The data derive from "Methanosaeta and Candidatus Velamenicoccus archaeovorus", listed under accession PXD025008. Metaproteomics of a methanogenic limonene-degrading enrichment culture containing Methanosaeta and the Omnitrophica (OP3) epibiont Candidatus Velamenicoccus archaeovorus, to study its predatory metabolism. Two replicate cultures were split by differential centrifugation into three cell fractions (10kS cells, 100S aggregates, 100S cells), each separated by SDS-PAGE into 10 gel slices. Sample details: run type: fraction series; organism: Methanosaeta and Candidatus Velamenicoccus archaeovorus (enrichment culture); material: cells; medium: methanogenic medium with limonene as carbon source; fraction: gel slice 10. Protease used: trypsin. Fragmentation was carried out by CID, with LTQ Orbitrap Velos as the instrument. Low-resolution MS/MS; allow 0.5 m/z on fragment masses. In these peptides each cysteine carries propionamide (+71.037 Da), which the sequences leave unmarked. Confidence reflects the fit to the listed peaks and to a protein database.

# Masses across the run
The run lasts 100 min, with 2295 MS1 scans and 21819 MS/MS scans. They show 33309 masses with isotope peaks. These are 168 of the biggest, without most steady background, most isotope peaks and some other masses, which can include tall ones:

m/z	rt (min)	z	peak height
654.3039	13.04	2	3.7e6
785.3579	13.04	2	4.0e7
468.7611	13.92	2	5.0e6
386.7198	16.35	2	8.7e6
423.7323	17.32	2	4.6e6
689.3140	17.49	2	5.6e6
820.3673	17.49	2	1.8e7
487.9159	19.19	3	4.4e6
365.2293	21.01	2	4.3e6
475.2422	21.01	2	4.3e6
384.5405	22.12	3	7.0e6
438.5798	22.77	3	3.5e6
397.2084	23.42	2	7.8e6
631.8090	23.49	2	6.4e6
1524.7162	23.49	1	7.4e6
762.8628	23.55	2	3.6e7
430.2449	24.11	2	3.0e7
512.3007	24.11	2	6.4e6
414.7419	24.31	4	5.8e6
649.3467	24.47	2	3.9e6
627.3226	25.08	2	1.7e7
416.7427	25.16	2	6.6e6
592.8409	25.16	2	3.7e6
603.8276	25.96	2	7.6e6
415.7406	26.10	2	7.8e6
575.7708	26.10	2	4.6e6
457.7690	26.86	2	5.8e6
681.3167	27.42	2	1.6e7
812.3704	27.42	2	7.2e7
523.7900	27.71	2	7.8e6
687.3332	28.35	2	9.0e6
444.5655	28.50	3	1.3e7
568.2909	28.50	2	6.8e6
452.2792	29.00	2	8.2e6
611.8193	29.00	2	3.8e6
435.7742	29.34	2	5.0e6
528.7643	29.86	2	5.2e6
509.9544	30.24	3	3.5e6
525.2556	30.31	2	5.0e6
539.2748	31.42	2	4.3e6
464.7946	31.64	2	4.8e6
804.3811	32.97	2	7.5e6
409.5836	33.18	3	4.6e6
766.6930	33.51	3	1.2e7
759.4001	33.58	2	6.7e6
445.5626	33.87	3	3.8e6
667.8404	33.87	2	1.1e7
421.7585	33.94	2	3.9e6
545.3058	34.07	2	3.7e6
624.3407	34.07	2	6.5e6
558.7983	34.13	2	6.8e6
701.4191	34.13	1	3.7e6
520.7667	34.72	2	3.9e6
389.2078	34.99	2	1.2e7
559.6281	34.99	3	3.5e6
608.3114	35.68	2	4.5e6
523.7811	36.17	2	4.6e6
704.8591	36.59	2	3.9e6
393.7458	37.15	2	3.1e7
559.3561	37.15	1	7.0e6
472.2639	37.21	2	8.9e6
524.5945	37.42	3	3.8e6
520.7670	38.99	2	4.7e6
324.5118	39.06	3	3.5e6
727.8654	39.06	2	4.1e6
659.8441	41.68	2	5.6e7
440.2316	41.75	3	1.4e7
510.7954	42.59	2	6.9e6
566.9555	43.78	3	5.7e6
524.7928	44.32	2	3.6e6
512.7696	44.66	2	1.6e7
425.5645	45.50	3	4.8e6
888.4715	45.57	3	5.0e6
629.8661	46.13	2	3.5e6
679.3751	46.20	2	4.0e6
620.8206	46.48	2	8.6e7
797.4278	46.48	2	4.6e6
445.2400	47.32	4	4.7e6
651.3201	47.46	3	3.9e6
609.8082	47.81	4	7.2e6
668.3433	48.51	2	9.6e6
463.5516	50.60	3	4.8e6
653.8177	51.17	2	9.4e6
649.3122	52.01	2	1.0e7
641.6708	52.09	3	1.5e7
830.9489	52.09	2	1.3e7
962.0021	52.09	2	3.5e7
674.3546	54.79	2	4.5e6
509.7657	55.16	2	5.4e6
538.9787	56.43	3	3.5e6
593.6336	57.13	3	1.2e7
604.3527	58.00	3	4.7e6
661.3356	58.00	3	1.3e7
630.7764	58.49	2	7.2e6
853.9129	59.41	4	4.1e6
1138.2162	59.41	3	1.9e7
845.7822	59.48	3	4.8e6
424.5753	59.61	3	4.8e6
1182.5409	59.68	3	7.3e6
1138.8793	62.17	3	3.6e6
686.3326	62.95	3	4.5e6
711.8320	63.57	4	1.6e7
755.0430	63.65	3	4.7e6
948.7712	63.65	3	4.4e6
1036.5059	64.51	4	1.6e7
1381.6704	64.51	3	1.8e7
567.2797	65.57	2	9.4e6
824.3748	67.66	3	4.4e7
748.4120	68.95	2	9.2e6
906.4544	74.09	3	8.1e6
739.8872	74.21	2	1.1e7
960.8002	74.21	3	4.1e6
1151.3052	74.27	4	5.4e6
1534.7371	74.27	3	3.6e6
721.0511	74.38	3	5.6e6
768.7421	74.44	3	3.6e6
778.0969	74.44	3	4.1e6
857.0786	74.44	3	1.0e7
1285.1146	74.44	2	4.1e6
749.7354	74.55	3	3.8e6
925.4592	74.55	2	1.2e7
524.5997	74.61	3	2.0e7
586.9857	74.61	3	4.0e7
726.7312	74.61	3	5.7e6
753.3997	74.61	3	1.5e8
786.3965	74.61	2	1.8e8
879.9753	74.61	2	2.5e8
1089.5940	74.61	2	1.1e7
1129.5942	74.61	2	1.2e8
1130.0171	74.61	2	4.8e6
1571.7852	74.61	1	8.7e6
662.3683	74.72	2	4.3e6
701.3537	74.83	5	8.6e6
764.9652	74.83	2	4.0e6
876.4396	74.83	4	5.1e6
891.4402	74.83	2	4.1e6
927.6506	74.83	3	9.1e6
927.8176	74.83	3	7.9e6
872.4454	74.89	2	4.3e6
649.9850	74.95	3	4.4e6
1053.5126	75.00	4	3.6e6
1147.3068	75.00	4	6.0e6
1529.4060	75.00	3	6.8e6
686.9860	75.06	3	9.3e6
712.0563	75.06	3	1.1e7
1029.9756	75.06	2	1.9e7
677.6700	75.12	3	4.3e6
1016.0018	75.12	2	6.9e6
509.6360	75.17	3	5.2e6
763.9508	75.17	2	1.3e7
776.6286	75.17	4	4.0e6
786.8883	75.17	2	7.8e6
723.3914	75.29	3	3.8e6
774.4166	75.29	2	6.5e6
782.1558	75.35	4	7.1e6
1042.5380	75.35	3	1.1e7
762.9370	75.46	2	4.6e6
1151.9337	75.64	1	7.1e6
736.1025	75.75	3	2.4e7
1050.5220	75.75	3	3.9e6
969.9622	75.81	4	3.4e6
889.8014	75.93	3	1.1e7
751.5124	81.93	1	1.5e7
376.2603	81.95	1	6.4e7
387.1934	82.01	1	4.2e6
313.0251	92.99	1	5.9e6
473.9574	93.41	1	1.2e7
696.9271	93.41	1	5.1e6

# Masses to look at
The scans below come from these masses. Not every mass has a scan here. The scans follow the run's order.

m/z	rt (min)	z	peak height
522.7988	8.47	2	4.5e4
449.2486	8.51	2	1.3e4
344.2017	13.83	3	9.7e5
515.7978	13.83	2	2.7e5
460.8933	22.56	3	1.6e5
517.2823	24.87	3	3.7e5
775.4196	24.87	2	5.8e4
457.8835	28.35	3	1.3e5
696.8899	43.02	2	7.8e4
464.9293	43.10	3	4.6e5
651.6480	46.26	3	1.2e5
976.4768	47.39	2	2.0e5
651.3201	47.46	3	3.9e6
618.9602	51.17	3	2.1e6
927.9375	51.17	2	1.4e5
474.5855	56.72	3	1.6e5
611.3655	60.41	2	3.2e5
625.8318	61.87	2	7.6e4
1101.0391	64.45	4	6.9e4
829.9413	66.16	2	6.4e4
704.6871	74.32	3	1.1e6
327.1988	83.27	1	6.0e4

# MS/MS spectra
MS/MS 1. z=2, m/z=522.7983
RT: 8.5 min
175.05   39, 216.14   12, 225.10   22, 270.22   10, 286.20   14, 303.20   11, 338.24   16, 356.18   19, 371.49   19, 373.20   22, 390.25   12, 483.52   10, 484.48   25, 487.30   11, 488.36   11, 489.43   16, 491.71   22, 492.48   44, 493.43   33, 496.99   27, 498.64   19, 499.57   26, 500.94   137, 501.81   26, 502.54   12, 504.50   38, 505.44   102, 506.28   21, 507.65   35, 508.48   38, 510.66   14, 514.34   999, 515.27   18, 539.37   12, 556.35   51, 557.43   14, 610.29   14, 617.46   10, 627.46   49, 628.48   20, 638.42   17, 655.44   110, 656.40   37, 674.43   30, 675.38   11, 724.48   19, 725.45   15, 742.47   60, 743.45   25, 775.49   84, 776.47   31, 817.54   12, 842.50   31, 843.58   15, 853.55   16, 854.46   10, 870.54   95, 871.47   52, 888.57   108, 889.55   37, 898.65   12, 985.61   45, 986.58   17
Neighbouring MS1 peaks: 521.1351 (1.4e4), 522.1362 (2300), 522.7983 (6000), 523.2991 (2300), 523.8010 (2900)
Assignment: RLTGQVSQR, probability 99%
Fragment ions:
175.05  y1+
674.43  y6+
775.49  y7+
888.57  y8+
556.35  b5+
655.44  b6+
742.47  b7+
870.54  b8+
373.20  y3-NH3+
627.46  a6+
842.50  a8+
557.43  b5+ 13C
675.38  y6+ 13C
743.45  b7+ 13C
776.47  y7+ 13C
889.55  y8+ 13C

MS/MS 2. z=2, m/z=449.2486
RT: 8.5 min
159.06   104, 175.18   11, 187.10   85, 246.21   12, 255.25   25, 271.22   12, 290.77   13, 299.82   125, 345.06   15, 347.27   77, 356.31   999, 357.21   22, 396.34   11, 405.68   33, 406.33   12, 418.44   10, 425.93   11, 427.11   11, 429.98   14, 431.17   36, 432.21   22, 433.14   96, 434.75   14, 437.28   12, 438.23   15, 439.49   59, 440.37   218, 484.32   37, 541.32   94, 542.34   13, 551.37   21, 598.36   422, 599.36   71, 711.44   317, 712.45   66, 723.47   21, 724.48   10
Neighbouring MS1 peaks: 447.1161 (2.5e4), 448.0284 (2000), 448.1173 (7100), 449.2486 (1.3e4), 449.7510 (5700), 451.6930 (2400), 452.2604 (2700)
Assignment: SVIGGHTAR, probability 99%
Fragment ions:
175.18  y1+
246.21  y2+
347.27  y3+
484.32  y4+
541.32  y5+
598.36  y6+
299.82  y6++
711.44  y7+
356.31  y7++
405.68  y8++
187.10  b2+
357.21  b4+
551.37  b6+
723.47  b8+
159.06  a2+
440.37  precursor-H2O++
542.34  y5+ 13C
599.36  y6+ 13C
712.45  y7+ 13C
724.48  b8+ 13C

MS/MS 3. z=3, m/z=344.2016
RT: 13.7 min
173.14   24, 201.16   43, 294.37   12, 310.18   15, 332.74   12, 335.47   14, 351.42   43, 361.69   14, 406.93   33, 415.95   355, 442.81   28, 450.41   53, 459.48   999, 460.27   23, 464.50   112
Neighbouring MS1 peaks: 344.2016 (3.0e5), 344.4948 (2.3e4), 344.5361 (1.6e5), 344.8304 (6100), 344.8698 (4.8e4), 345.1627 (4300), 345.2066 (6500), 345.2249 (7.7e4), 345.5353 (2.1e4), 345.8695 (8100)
Assignment: ISETRPLSK, probability 99%
Fragment ions:
351.42  y6++
415.95  y7++
459.48  y8++
201.16  b2+
442.81  b8++
406.93  y7-H2O++
450.41  y8-H2O++
173.14  a2+

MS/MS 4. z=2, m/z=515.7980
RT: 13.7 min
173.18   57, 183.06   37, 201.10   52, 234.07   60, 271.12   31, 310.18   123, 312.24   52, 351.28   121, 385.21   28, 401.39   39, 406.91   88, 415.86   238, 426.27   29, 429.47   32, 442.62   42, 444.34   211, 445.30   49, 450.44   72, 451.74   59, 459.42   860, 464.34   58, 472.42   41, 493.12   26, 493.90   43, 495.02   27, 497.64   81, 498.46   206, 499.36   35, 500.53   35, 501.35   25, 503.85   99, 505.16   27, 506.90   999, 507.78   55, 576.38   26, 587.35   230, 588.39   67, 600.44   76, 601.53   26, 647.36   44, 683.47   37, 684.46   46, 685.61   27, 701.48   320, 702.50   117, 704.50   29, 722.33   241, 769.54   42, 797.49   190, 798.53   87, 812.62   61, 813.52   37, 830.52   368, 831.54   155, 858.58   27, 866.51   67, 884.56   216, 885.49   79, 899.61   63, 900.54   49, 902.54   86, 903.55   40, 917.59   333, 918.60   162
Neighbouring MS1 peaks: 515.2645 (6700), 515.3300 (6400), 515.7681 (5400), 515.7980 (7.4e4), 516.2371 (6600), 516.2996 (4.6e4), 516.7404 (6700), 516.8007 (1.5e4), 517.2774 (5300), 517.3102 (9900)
Same neutral mass as scan 3, in a different charge state and at about the same time. The peaks in common include that scan's b2+, y6++, y7++ and y8++.
Assignment: ISETRPLSK, probability 99%
Fragment ions:
444.34  y4+
600.44  y5+
701.48  y6+
351.28  y6++
830.52  y7+
415.86  y7++
917.59  y8+
459.42  y8++
201.10  b2+
587.35  b5+
797.49  b7+
884.56  b8+
426.27  y4-H2O+
683.47  y6-H2O+
406.91  y7-H2O++
899.61  y8-H2O+
183.06  b2-H2O+
312.24  b3-H2O+
866.51  b8-H2O+
173.18  a2+
769.54  a7+
506.90  precursor-H2O++
445.30  y4+ 13C
588.39  b5+ 13C
601.53  y5+ 13C
702.50  y6+ 13C
798.53  b7+ 13C
831.54  y7+ 13C
885.49  b8+ 13C
918.60  y8+ 13C

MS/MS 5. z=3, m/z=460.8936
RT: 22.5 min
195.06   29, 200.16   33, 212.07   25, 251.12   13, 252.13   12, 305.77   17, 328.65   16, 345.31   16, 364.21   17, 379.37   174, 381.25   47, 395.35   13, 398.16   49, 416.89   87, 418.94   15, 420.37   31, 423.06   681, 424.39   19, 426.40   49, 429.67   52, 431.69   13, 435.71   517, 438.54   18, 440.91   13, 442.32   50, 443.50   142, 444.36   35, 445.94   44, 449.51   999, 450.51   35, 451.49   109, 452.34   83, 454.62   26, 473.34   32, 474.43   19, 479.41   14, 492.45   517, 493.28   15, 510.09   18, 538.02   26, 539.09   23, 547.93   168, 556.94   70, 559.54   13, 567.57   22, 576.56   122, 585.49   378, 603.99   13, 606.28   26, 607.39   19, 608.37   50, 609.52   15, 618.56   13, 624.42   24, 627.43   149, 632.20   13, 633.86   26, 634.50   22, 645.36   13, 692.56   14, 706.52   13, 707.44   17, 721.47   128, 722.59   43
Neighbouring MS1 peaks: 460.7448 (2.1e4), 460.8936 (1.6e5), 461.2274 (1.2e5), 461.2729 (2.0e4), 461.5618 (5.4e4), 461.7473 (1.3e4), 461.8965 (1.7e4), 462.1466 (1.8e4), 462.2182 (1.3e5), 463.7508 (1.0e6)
Assignment: NPGEPEFHQAVR, probability 99%
Fragment ions:
473.34  y4+
379.37  y6++
443.50  y7++
492.45  y8++
556.94  y9++
585.49  y10++
633.86  y11++
423.06  y11+++
212.07  b2+
398.16  b4+
624.42  b6+
547.93  y9-H2O++
576.56  y10-H2O++
195.06  b2-NH3+
606.28  b6-H2O+

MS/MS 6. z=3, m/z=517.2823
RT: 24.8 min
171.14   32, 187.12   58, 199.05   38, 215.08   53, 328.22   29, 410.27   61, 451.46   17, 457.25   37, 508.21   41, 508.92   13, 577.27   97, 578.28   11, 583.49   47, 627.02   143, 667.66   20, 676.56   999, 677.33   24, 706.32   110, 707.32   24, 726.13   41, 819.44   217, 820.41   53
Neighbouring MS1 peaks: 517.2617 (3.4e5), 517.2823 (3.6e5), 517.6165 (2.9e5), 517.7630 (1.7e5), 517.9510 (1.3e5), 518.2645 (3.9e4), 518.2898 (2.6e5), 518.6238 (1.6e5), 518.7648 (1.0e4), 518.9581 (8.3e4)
Assignment: VVVSGITYNKNEAR, probability 90%
Fragment ions:
583.49  y10++
627.02  y11++
676.56  y12++
726.13  y13++
199.05  b2+
819.44  b8+
410.27  b8++
171.14  a2+
820.41  b8+ 13C

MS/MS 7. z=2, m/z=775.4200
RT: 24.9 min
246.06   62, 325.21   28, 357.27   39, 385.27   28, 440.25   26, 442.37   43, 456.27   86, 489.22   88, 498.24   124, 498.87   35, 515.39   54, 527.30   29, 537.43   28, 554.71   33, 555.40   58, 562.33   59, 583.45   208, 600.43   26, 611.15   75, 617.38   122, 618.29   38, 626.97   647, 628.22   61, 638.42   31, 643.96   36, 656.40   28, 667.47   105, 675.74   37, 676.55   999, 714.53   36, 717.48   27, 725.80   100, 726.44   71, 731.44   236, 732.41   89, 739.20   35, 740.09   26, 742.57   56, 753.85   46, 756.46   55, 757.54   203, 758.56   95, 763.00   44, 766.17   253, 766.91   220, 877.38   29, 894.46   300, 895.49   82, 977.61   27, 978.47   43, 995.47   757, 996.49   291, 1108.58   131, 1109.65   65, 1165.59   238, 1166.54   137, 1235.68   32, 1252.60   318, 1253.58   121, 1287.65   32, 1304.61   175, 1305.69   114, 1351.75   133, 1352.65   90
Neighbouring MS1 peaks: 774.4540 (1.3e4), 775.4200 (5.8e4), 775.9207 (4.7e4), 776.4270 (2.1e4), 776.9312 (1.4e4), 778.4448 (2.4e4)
Same neutral mass as scan 6, at another charge and at about the same time. Recurring here: that scan's y10++, y11++, y12++ and y13++.
Assignment: VVVSGITYNKNEAR, probability 99%
Fragment ions:
246.06  y2+
489.22  y4+
617.38  y5+
731.44  y6+
894.46  y7+
995.47  y8+
498.24  y8++
1108.58  y9+
554.71  y9++
1165.59  y10+
583.45  y10++
1252.60  y11+
626.97  y11++
1351.75  y12+
676.55  y12++
725.80  y13++
385.27  b4+
442.37  b5+
555.40  b6+
656.40  b7+
1304.61  b12+
877.38  y7-NH3+
977.61  y8-H2O+
978.47  y8-NH3+
1235.68  y11-NH3+
667.47  y12-H2O++
537.43  b6-H2O+
638.42  b7-H2O+
1287.65  b12-NH3+
527.30  a6+
766.17  precursor-H2O++
618.29  y5+ 13C
732.41  y6+ 13C
895.49  y7+ 13C
996.49  y8+ 13C
1109.65  y9+ 13C
1166.54  y10+ 13C
1253.58  y11+ 13C
1305.69  b12+ 13C
1352.65  y12+ 13C

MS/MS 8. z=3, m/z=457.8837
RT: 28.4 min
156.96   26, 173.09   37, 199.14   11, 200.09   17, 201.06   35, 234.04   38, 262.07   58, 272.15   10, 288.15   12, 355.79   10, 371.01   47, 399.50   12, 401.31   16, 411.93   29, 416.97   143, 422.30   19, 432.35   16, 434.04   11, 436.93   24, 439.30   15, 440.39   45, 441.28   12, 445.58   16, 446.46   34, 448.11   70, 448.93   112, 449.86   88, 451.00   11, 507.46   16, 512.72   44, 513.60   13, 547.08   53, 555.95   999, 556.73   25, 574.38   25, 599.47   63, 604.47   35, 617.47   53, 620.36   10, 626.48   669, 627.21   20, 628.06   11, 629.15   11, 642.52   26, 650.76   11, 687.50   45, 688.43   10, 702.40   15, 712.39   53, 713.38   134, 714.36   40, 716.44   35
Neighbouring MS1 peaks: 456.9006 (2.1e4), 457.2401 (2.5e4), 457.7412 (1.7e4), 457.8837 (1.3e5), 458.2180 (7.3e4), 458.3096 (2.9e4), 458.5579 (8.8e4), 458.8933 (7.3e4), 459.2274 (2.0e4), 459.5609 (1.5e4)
Assignment: CSPDTSYFKPR, probability 99%
Fragment ions:
555.95  y9++
262.07  b2+
234.04  a2+

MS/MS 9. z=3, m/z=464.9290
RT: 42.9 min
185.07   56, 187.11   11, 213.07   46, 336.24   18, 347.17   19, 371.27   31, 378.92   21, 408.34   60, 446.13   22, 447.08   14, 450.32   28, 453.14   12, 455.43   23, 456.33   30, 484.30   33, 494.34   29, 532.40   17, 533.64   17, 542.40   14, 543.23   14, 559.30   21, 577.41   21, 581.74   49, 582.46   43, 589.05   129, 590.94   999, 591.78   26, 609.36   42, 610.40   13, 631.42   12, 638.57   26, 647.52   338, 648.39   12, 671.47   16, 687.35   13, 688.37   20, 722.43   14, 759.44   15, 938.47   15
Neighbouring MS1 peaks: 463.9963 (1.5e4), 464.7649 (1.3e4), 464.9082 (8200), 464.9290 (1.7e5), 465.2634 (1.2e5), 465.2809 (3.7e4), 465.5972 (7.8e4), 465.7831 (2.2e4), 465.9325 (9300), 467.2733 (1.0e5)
Assignment: VLNKTDLDFISK, probability 99%
Fragment ions:
494.34  y4+
609.36  y5+
590.94  y10++
647.52  y11++
213.07  b2+
455.43  b4+
450.32  b8++
638.57  y11-H2O++
185.07  a2+
610.40  y5+ 13C

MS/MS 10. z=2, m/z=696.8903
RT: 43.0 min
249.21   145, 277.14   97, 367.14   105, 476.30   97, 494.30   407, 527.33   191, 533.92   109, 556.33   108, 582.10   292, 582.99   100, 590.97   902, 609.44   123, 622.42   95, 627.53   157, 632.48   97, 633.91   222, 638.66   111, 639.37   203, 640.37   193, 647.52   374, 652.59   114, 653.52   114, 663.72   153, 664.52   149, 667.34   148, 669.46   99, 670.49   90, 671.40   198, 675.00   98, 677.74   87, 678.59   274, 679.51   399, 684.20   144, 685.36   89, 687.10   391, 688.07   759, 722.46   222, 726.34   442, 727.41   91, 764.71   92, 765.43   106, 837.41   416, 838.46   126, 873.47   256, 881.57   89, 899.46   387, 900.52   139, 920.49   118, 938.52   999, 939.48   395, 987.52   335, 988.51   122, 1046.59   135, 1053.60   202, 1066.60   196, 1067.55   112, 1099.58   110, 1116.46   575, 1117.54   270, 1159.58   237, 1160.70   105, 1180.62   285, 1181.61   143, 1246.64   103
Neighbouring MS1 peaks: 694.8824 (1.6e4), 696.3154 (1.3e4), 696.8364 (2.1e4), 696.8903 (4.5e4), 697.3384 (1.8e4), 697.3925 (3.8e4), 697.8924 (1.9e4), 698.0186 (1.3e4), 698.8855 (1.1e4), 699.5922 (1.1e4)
Same neutral mass as scan 9, at another charge and at about the same time. Shared peaks include scan 9's y4+, y5+, y10++ and y11++.
Assignment: VLNKTDLDFISK, probability 99%
Fragment ions:
494.30  y4+
609.44  y5+
722.46  y6+
837.41  y7+
938.52  y8+
1066.60  y9+
533.92  y9++
1180.62  y10+
590.97  y10++
647.52  y11++
556.33  b5+
671.40  b6+
899.46  b8+
1046.59  b9+
1159.58  b10+
1246.64  b11+
476.30  y4-H2O+
920.49  y8-H2O+
688.07  precursor-H2O++
838.46  y7+ 13C
900.52  b8+ 13C
939.48  y8+ 13C
1067.55  y9+ 13C
1160.70  b10+ 13C
1181.61  y10+ 13C

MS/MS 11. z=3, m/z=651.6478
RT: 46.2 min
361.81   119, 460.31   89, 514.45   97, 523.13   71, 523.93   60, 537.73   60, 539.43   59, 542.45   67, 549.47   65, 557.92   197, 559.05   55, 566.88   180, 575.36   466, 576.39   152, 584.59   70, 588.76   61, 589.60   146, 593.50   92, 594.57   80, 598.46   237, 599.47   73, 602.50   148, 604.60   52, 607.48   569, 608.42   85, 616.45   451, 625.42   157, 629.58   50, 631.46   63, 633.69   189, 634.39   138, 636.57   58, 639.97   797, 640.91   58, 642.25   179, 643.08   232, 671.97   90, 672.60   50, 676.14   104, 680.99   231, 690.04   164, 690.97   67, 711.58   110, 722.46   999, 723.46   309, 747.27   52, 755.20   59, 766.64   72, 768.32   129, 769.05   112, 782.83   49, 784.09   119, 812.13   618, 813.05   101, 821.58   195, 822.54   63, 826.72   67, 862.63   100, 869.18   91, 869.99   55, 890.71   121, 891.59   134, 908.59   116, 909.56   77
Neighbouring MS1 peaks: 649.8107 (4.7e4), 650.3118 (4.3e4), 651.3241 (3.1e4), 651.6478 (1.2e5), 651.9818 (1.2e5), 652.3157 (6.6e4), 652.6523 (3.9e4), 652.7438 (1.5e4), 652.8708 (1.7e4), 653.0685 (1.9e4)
Assignment: GDGTSNEDRISVFN[Deamidated]SVVR, probability 98%
Fragment ions:
460.31  y4+
575.36  y5+
722.46  y6+
361.81  y6++
821.58  y7+
908.59  y8+
589.60  y10++
711.58  y12++
768.32  y13++
812.13  y14++
862.63  y15++
566.88  b11++
616.45  b12++
690.04  b13++
557.92  b11-H2O++
607.48  b12-H2O++
680.99  b13-H2O++
576.39  y5+ 13C
723.46  y6+ 13C
822.54  y7+ 13C
909.56  y8+ 13C

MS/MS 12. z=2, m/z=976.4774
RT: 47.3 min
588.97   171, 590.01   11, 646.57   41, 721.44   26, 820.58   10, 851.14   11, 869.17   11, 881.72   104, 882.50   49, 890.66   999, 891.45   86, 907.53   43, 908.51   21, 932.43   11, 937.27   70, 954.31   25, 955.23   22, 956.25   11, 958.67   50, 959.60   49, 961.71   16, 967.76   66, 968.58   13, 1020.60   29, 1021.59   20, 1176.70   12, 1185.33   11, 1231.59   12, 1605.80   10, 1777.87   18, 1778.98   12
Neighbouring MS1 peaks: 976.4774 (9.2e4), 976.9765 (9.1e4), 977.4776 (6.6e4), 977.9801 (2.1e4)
Assignment: GDGTSNEDRISVFNSVVR, probability 90%
Fragment ions:
721.44  y6+
820.58  y7+
907.53  y8+
1020.60  y9+
588.97  y10++
646.57  y11++
890.66  y16++
932.43  b9+
1231.59  b12+
1777.87  b17+
881.72  y16-H2O++
908.51  y8+ 13C
1021.59  y9+ 13C
1778.98  b17+ 13C

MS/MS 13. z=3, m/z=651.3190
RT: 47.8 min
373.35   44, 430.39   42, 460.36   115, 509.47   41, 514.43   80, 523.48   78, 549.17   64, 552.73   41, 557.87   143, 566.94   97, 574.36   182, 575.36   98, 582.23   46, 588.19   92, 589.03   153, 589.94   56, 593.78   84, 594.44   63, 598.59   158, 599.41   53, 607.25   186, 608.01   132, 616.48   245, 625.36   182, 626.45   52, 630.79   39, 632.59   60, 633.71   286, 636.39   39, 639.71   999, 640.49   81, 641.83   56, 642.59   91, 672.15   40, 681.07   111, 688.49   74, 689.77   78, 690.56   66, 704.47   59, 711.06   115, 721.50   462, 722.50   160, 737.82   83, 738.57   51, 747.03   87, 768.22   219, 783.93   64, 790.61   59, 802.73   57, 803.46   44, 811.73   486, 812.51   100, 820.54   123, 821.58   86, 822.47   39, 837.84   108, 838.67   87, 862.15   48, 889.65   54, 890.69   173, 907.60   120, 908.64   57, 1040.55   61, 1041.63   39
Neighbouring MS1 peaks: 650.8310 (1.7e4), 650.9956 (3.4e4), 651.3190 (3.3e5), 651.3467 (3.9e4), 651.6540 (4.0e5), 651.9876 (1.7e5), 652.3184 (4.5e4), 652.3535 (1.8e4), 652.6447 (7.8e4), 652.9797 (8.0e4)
Same neutral mass as scan 12, in a different charge state and at about the same time. Shared peaks include scan 12's y6+, y7+, y8+, y10++ and y16++.
Assignment: GDGTSNEDRISVFNSVVR, probability 99%
Fragment ions:
373.35  y3+
460.36  y4+
574.36  y5+
721.50  y6+
820.54  y7+
907.60  y8+
589.03  y10++
711.06  y12++
768.22  y13++
811.73  y14++
862.15  y15++
890.69  y16++
523.48  b10++
566.94  b11++
616.48  b12++
747.03  b14++
790.61  b15++
704.47  y6-NH3+
514.43  b10-H2O++
557.87  b11-H2O++
681.07  b13-H2O++
722.50  y6+ 13C
908.64  y8+ 13C

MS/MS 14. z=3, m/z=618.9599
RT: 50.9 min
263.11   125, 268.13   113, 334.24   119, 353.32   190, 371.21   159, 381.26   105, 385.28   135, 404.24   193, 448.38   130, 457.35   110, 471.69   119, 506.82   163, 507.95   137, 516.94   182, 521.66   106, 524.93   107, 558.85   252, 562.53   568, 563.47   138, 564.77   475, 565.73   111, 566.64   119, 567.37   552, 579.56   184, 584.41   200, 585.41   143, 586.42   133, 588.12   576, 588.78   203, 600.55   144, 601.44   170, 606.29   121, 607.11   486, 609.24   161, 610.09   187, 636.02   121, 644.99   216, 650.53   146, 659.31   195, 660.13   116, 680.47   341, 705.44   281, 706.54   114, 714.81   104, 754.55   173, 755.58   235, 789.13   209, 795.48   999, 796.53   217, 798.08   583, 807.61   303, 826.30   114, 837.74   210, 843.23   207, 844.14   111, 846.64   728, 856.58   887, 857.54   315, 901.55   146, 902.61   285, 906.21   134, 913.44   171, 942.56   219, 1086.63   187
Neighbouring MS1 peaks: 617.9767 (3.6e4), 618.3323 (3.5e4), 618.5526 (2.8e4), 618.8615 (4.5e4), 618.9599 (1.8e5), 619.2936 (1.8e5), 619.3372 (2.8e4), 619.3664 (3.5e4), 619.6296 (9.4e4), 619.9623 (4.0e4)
Assignment: YPGEHNAGSFDLYSLGK, probability 99%
Fragment ions:
404.24  y4+
567.37  y5+
680.47  y6+
795.48  y7+
942.56  y8+
1086.63  y10+
798.08  y15++
846.64  y16++
564.77  y16+++
584.41  b5+
385.28  b7++
913.44  b9+
457.35  b9++
588.12  b11++
644.99  b12++
448.38  b9-H2O++
579.56  y11++ or b11-H2O++
826.30  b8+ or b15++
796.53  y7+ 13C

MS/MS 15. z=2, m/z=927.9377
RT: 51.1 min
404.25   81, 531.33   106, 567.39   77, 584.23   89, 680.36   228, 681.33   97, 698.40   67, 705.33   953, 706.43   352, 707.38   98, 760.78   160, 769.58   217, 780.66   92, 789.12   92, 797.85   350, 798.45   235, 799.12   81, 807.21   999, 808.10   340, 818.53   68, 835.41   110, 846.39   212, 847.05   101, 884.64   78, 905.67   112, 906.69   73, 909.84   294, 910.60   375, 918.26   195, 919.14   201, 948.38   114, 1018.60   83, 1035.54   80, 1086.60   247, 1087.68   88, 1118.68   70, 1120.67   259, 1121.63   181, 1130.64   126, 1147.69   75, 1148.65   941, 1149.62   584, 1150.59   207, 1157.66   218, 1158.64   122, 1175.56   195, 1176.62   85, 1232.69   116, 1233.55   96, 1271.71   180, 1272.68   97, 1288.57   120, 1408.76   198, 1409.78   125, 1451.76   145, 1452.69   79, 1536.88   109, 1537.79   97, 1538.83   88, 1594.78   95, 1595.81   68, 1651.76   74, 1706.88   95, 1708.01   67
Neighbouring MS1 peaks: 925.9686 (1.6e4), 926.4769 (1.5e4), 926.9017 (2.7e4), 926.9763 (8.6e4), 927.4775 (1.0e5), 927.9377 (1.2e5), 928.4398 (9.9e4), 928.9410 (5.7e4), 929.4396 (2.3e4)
The same neutral mass as scan 14, at another charge and at about the same time. Recurring here: scan 14's b5+, y4+, y5+, y10+ and y15++.
Assignment: YPGEHNAGSFDLYSLGK, probability 99%
Fragment ions:
404.25  y4+
567.39  y5+
1086.60  y10+
1157.66  y11+
1271.71  y12+
1408.76  y13+
705.33  y13++
1537.79  y14+
1594.78  y15+
797.85  y15++
584.23  b5+
698.40  b6+
1175.56  b11+
1288.57  b12+
1451.76  b13+
1651.76  b15+
789.12  y15-H2O++
680.36  b6-H2O+
1147.69  a11+
769.58  y14++ or b7+
919.14  precursor-H2O++
1087.68  y10+ 13C
1158.64  y11+ 13C
1176.62  b11+ 13C
1272.68  y12+ 13C
1409.78  y13+ 13C
1452.69  b13+ 13C
1538.83  y14+ 13C
1595.81  y15+ 13C

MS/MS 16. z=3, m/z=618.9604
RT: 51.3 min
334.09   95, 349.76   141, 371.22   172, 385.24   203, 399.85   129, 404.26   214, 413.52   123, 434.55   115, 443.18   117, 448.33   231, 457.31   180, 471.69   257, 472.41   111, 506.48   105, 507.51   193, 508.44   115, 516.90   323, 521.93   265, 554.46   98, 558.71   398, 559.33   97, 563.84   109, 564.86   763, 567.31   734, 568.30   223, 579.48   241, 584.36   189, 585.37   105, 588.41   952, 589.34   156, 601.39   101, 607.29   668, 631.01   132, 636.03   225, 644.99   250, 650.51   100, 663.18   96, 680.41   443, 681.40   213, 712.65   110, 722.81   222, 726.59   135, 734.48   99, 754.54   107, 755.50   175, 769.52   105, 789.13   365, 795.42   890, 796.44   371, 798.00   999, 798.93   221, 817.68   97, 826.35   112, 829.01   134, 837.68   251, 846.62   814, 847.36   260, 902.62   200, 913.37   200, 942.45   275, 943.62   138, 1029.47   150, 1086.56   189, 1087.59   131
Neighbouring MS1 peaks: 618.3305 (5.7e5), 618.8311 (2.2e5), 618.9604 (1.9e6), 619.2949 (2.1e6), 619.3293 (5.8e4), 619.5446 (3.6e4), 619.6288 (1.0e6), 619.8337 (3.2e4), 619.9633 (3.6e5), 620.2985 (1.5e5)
The same neutral mass as scan 15, in a different charge state and at about the same time. Shared peaks include that scan's y4+, y5+, y10+ and y15++.
Assignment: YPGEHNAGSFDLYSLGK, probability 99%
Fragment ions:
404.26  y4+
567.31  y5+
680.41  y6+
795.42  y7+
942.45  y8+
471.69  y8++
1029.47  y9+
1086.56  y10+
769.52  y14++
798.00  y15++
846.62  y16++
564.86  y16+++
349.76  b6++
385.24  b7++
913.37  b9+
457.31  b9++
588.41  b11++
644.99  b12++
726.59  b13++
448.33  b9-H2O++
579.48  y11++ or b11-H2O++
826.35  b8+ or b15++
568.30  y5+ 13C
681.40  y6+ 13C
796.44  y7+ 13C
943.62  y8+ 13C
1087.59  y10+ 13C

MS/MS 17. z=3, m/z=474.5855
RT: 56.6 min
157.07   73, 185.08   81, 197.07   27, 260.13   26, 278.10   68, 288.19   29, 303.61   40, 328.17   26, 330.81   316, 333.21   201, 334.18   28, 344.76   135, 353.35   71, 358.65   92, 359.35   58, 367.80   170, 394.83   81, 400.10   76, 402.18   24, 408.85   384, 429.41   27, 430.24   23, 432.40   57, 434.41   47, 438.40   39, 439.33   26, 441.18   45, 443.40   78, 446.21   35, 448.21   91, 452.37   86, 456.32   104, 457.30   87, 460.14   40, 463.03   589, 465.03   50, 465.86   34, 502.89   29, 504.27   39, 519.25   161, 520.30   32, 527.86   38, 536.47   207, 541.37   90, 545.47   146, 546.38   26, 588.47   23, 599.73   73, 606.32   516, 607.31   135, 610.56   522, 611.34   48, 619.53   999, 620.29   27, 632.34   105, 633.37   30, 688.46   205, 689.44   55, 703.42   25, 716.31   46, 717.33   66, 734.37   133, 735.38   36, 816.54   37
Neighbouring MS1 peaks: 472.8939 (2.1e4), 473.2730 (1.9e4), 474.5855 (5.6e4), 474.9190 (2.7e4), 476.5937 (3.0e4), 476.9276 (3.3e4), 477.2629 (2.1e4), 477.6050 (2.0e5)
Assignment: AIKDLFQSADWK, probability 99%
Fragment ions:
333.21  y2+
448.21  y3+
519.25  y4+
606.32  y5+
734.37  y6+
367.80  y6++
619.53  y10++
185.08  b2+
541.37  b5+
688.46  b6+
344.76  b6++
816.54  b7+
408.85  b7++
452.37  b8++
545.47  b10++
358.65  y6-H2O++
610.56  y10-H2O++
536.47  b10-H2O++
520.30  y4+ 13C
607.31  y5+ 13C
689.44  b6+ 13C
735.38  y6+ 13C

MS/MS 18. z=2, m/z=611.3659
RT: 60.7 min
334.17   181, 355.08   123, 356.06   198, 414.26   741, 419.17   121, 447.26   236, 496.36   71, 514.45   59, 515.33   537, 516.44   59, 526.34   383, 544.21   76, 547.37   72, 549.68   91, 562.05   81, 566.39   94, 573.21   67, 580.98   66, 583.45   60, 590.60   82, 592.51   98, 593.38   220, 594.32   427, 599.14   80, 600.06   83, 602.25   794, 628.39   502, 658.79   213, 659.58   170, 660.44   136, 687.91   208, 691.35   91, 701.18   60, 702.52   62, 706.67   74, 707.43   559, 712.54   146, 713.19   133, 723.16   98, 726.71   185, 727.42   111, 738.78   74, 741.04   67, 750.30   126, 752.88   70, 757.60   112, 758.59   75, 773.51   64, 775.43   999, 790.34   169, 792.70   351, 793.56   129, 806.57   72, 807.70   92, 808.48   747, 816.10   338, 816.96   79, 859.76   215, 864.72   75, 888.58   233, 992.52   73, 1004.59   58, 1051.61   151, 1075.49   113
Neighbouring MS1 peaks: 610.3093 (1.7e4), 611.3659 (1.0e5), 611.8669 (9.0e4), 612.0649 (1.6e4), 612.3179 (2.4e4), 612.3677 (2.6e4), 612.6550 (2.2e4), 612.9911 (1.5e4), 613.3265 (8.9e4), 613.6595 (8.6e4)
Assignment: AVYLFLTPVAK, probability 99%
Fragment ions:
414.26  y4+
515.33  y5+
628.39  y6+
775.43  y7+
888.58  y8+
1051.61  y9+
526.34  y9++
334.17  b3+
447.26  b4+
594.32  b5+
707.43  b6+
808.48  b7+
1004.59  b9+
1075.49  b10+
419.17  a4+
602.25  precursor-H2O++
516.44  y5+ 13C

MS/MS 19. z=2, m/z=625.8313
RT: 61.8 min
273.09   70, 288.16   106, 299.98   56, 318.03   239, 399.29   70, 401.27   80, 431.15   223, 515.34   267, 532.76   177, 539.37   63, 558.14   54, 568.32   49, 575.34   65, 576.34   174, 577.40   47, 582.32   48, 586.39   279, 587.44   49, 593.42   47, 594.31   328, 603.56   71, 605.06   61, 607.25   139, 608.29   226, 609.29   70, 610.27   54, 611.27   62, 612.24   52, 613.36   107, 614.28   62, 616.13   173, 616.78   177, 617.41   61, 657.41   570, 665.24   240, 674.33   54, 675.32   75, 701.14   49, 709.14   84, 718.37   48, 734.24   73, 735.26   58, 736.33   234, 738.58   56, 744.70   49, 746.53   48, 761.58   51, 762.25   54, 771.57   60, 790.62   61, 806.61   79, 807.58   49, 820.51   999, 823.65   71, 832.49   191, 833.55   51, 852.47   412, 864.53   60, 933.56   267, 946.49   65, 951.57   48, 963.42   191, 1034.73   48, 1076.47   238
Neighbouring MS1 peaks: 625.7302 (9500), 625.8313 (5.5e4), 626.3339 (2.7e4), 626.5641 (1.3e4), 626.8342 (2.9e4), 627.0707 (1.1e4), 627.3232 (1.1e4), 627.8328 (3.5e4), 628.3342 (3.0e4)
Assignment: DAMLYAANILR, probability 99%
Fragment ions:
288.16  y2+
401.27  y3+
515.34  y4+
586.39  y5+
657.41  y6+
820.51  y7+
933.56  y8+
532.76  y9++
318.03  b3+
431.15  b4+
594.31  b5+
665.24  b6+
736.33  b7+
963.42  b9+
1076.47  b10+
576.34  b5-H2O+
718.37  b7-H2O+
946.49  b9-NH3+
616.78  precursor-H2O++
577.40  b5-H2O+ 13C
587.44  y5+ 13C

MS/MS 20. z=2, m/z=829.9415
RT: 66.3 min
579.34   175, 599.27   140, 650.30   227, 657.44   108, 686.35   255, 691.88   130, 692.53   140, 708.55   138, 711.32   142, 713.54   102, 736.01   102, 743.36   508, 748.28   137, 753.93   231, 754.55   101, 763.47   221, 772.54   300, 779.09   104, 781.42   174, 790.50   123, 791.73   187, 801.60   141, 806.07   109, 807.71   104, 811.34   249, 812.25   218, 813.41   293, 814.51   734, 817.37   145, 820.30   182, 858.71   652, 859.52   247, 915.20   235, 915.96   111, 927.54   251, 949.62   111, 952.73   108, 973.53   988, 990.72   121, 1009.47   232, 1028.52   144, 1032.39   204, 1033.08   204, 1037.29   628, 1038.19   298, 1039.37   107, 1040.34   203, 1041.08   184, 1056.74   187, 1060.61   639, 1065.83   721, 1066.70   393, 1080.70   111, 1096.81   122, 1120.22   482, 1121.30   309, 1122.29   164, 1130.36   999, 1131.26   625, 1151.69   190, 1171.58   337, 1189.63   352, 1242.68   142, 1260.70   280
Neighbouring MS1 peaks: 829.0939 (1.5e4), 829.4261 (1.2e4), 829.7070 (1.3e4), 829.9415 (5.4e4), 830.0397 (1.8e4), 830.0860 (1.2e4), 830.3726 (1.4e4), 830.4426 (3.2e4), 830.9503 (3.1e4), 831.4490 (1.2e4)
Assignment: AVEVAESPIIAAFDAR, probability 99%
Fragment ions:
579.34  y5+
650.30  y6+
763.47  y7+
973.53  y9+
1060.61  y10+
1189.63  y11+
1260.70  y12+
599.27  b6+
686.35  b7+
1009.47  b10+
1080.70  b11+
1151.69  b12+
1242.68  y12-H2O+

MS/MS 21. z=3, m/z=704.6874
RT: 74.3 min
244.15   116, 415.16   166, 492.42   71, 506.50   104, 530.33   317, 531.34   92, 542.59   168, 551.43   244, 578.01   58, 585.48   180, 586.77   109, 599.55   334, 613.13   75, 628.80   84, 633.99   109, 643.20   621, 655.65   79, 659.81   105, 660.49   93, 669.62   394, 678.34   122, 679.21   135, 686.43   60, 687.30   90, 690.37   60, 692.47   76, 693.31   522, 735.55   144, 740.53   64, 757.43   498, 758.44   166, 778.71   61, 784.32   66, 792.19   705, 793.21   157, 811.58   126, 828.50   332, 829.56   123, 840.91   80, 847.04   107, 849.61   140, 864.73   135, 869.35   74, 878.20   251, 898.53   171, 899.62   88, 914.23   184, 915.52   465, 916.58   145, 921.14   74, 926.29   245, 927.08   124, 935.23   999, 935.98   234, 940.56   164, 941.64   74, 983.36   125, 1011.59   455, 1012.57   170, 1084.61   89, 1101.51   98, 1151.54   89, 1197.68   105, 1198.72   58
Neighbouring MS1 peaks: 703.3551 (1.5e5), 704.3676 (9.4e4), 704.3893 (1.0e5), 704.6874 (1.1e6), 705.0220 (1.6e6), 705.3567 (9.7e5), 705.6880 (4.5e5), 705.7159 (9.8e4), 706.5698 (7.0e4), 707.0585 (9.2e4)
Assignment: DLSHIIGGFAWSANLDGNPK, probability 99%
Fragment ions:
244.15  y2+
530.33  y5+
757.43  y7+
828.50  y8+
915.52  y9+
1101.51  y10+
551.43  y10++
586.77  y11++
660.49  y12++
628.80  y18+++
940.56  b9+
1011.59  b10+
506.50  b10++
1197.68  b11+
599.55  b11++
643.20  b12++
678.34  b13++
735.55  b14++
792.19  b15++
849.61  b16++
878.20  b17++
935.23  b18++
740.53  y7-NH3+
898.53  y9-NH3+
578.01  y11-H2O++
633.99  b12-H2O++
669.62  b13-H2O++
415.16  y4+ or y8++
531.34  y5+ 13C
758.44  y7+ 13C
829.56  y8+ 13C
899.62  y9-NH3+ 13C
916.58  y9+ 13C
941.64  b9+ 13C
1012.57  b10+ 13C
1198.72  b11+ 13C

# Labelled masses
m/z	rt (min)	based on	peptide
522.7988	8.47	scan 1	RLTGQVSQR
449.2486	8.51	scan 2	SVIGGHTAR
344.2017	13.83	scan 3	ISETRPLSK
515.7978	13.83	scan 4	ISETRPLSK
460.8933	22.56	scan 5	NPGEPEFHQAVR
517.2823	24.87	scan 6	VVVSGITYNKNEAR
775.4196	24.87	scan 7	VVVSGITYNKNEAR
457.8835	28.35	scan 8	CSPDTSYFKPR
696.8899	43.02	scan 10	VLNKTDLDFISK
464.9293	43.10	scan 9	VLNKTDLDFISK
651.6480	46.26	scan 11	GDGTSNEDRISVFN[Deamidated]SVVR
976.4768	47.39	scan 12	GDGTSNEDRISVFNSVVR
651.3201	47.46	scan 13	GDGTSNEDRISVFNSVVR
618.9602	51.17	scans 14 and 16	YPGEHNAGSFDLYSLGK
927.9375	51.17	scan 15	YPGEHNAGSFDLYSLGK
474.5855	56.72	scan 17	AIKDLFQSADWK
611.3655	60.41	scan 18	AVYLFLTPVAK
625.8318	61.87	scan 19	DAMLYAANILR
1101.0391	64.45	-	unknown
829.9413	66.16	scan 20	AVEVAESPIIAAFDAR
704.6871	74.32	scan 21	DLSHIIGGFAWSANLDGNPK
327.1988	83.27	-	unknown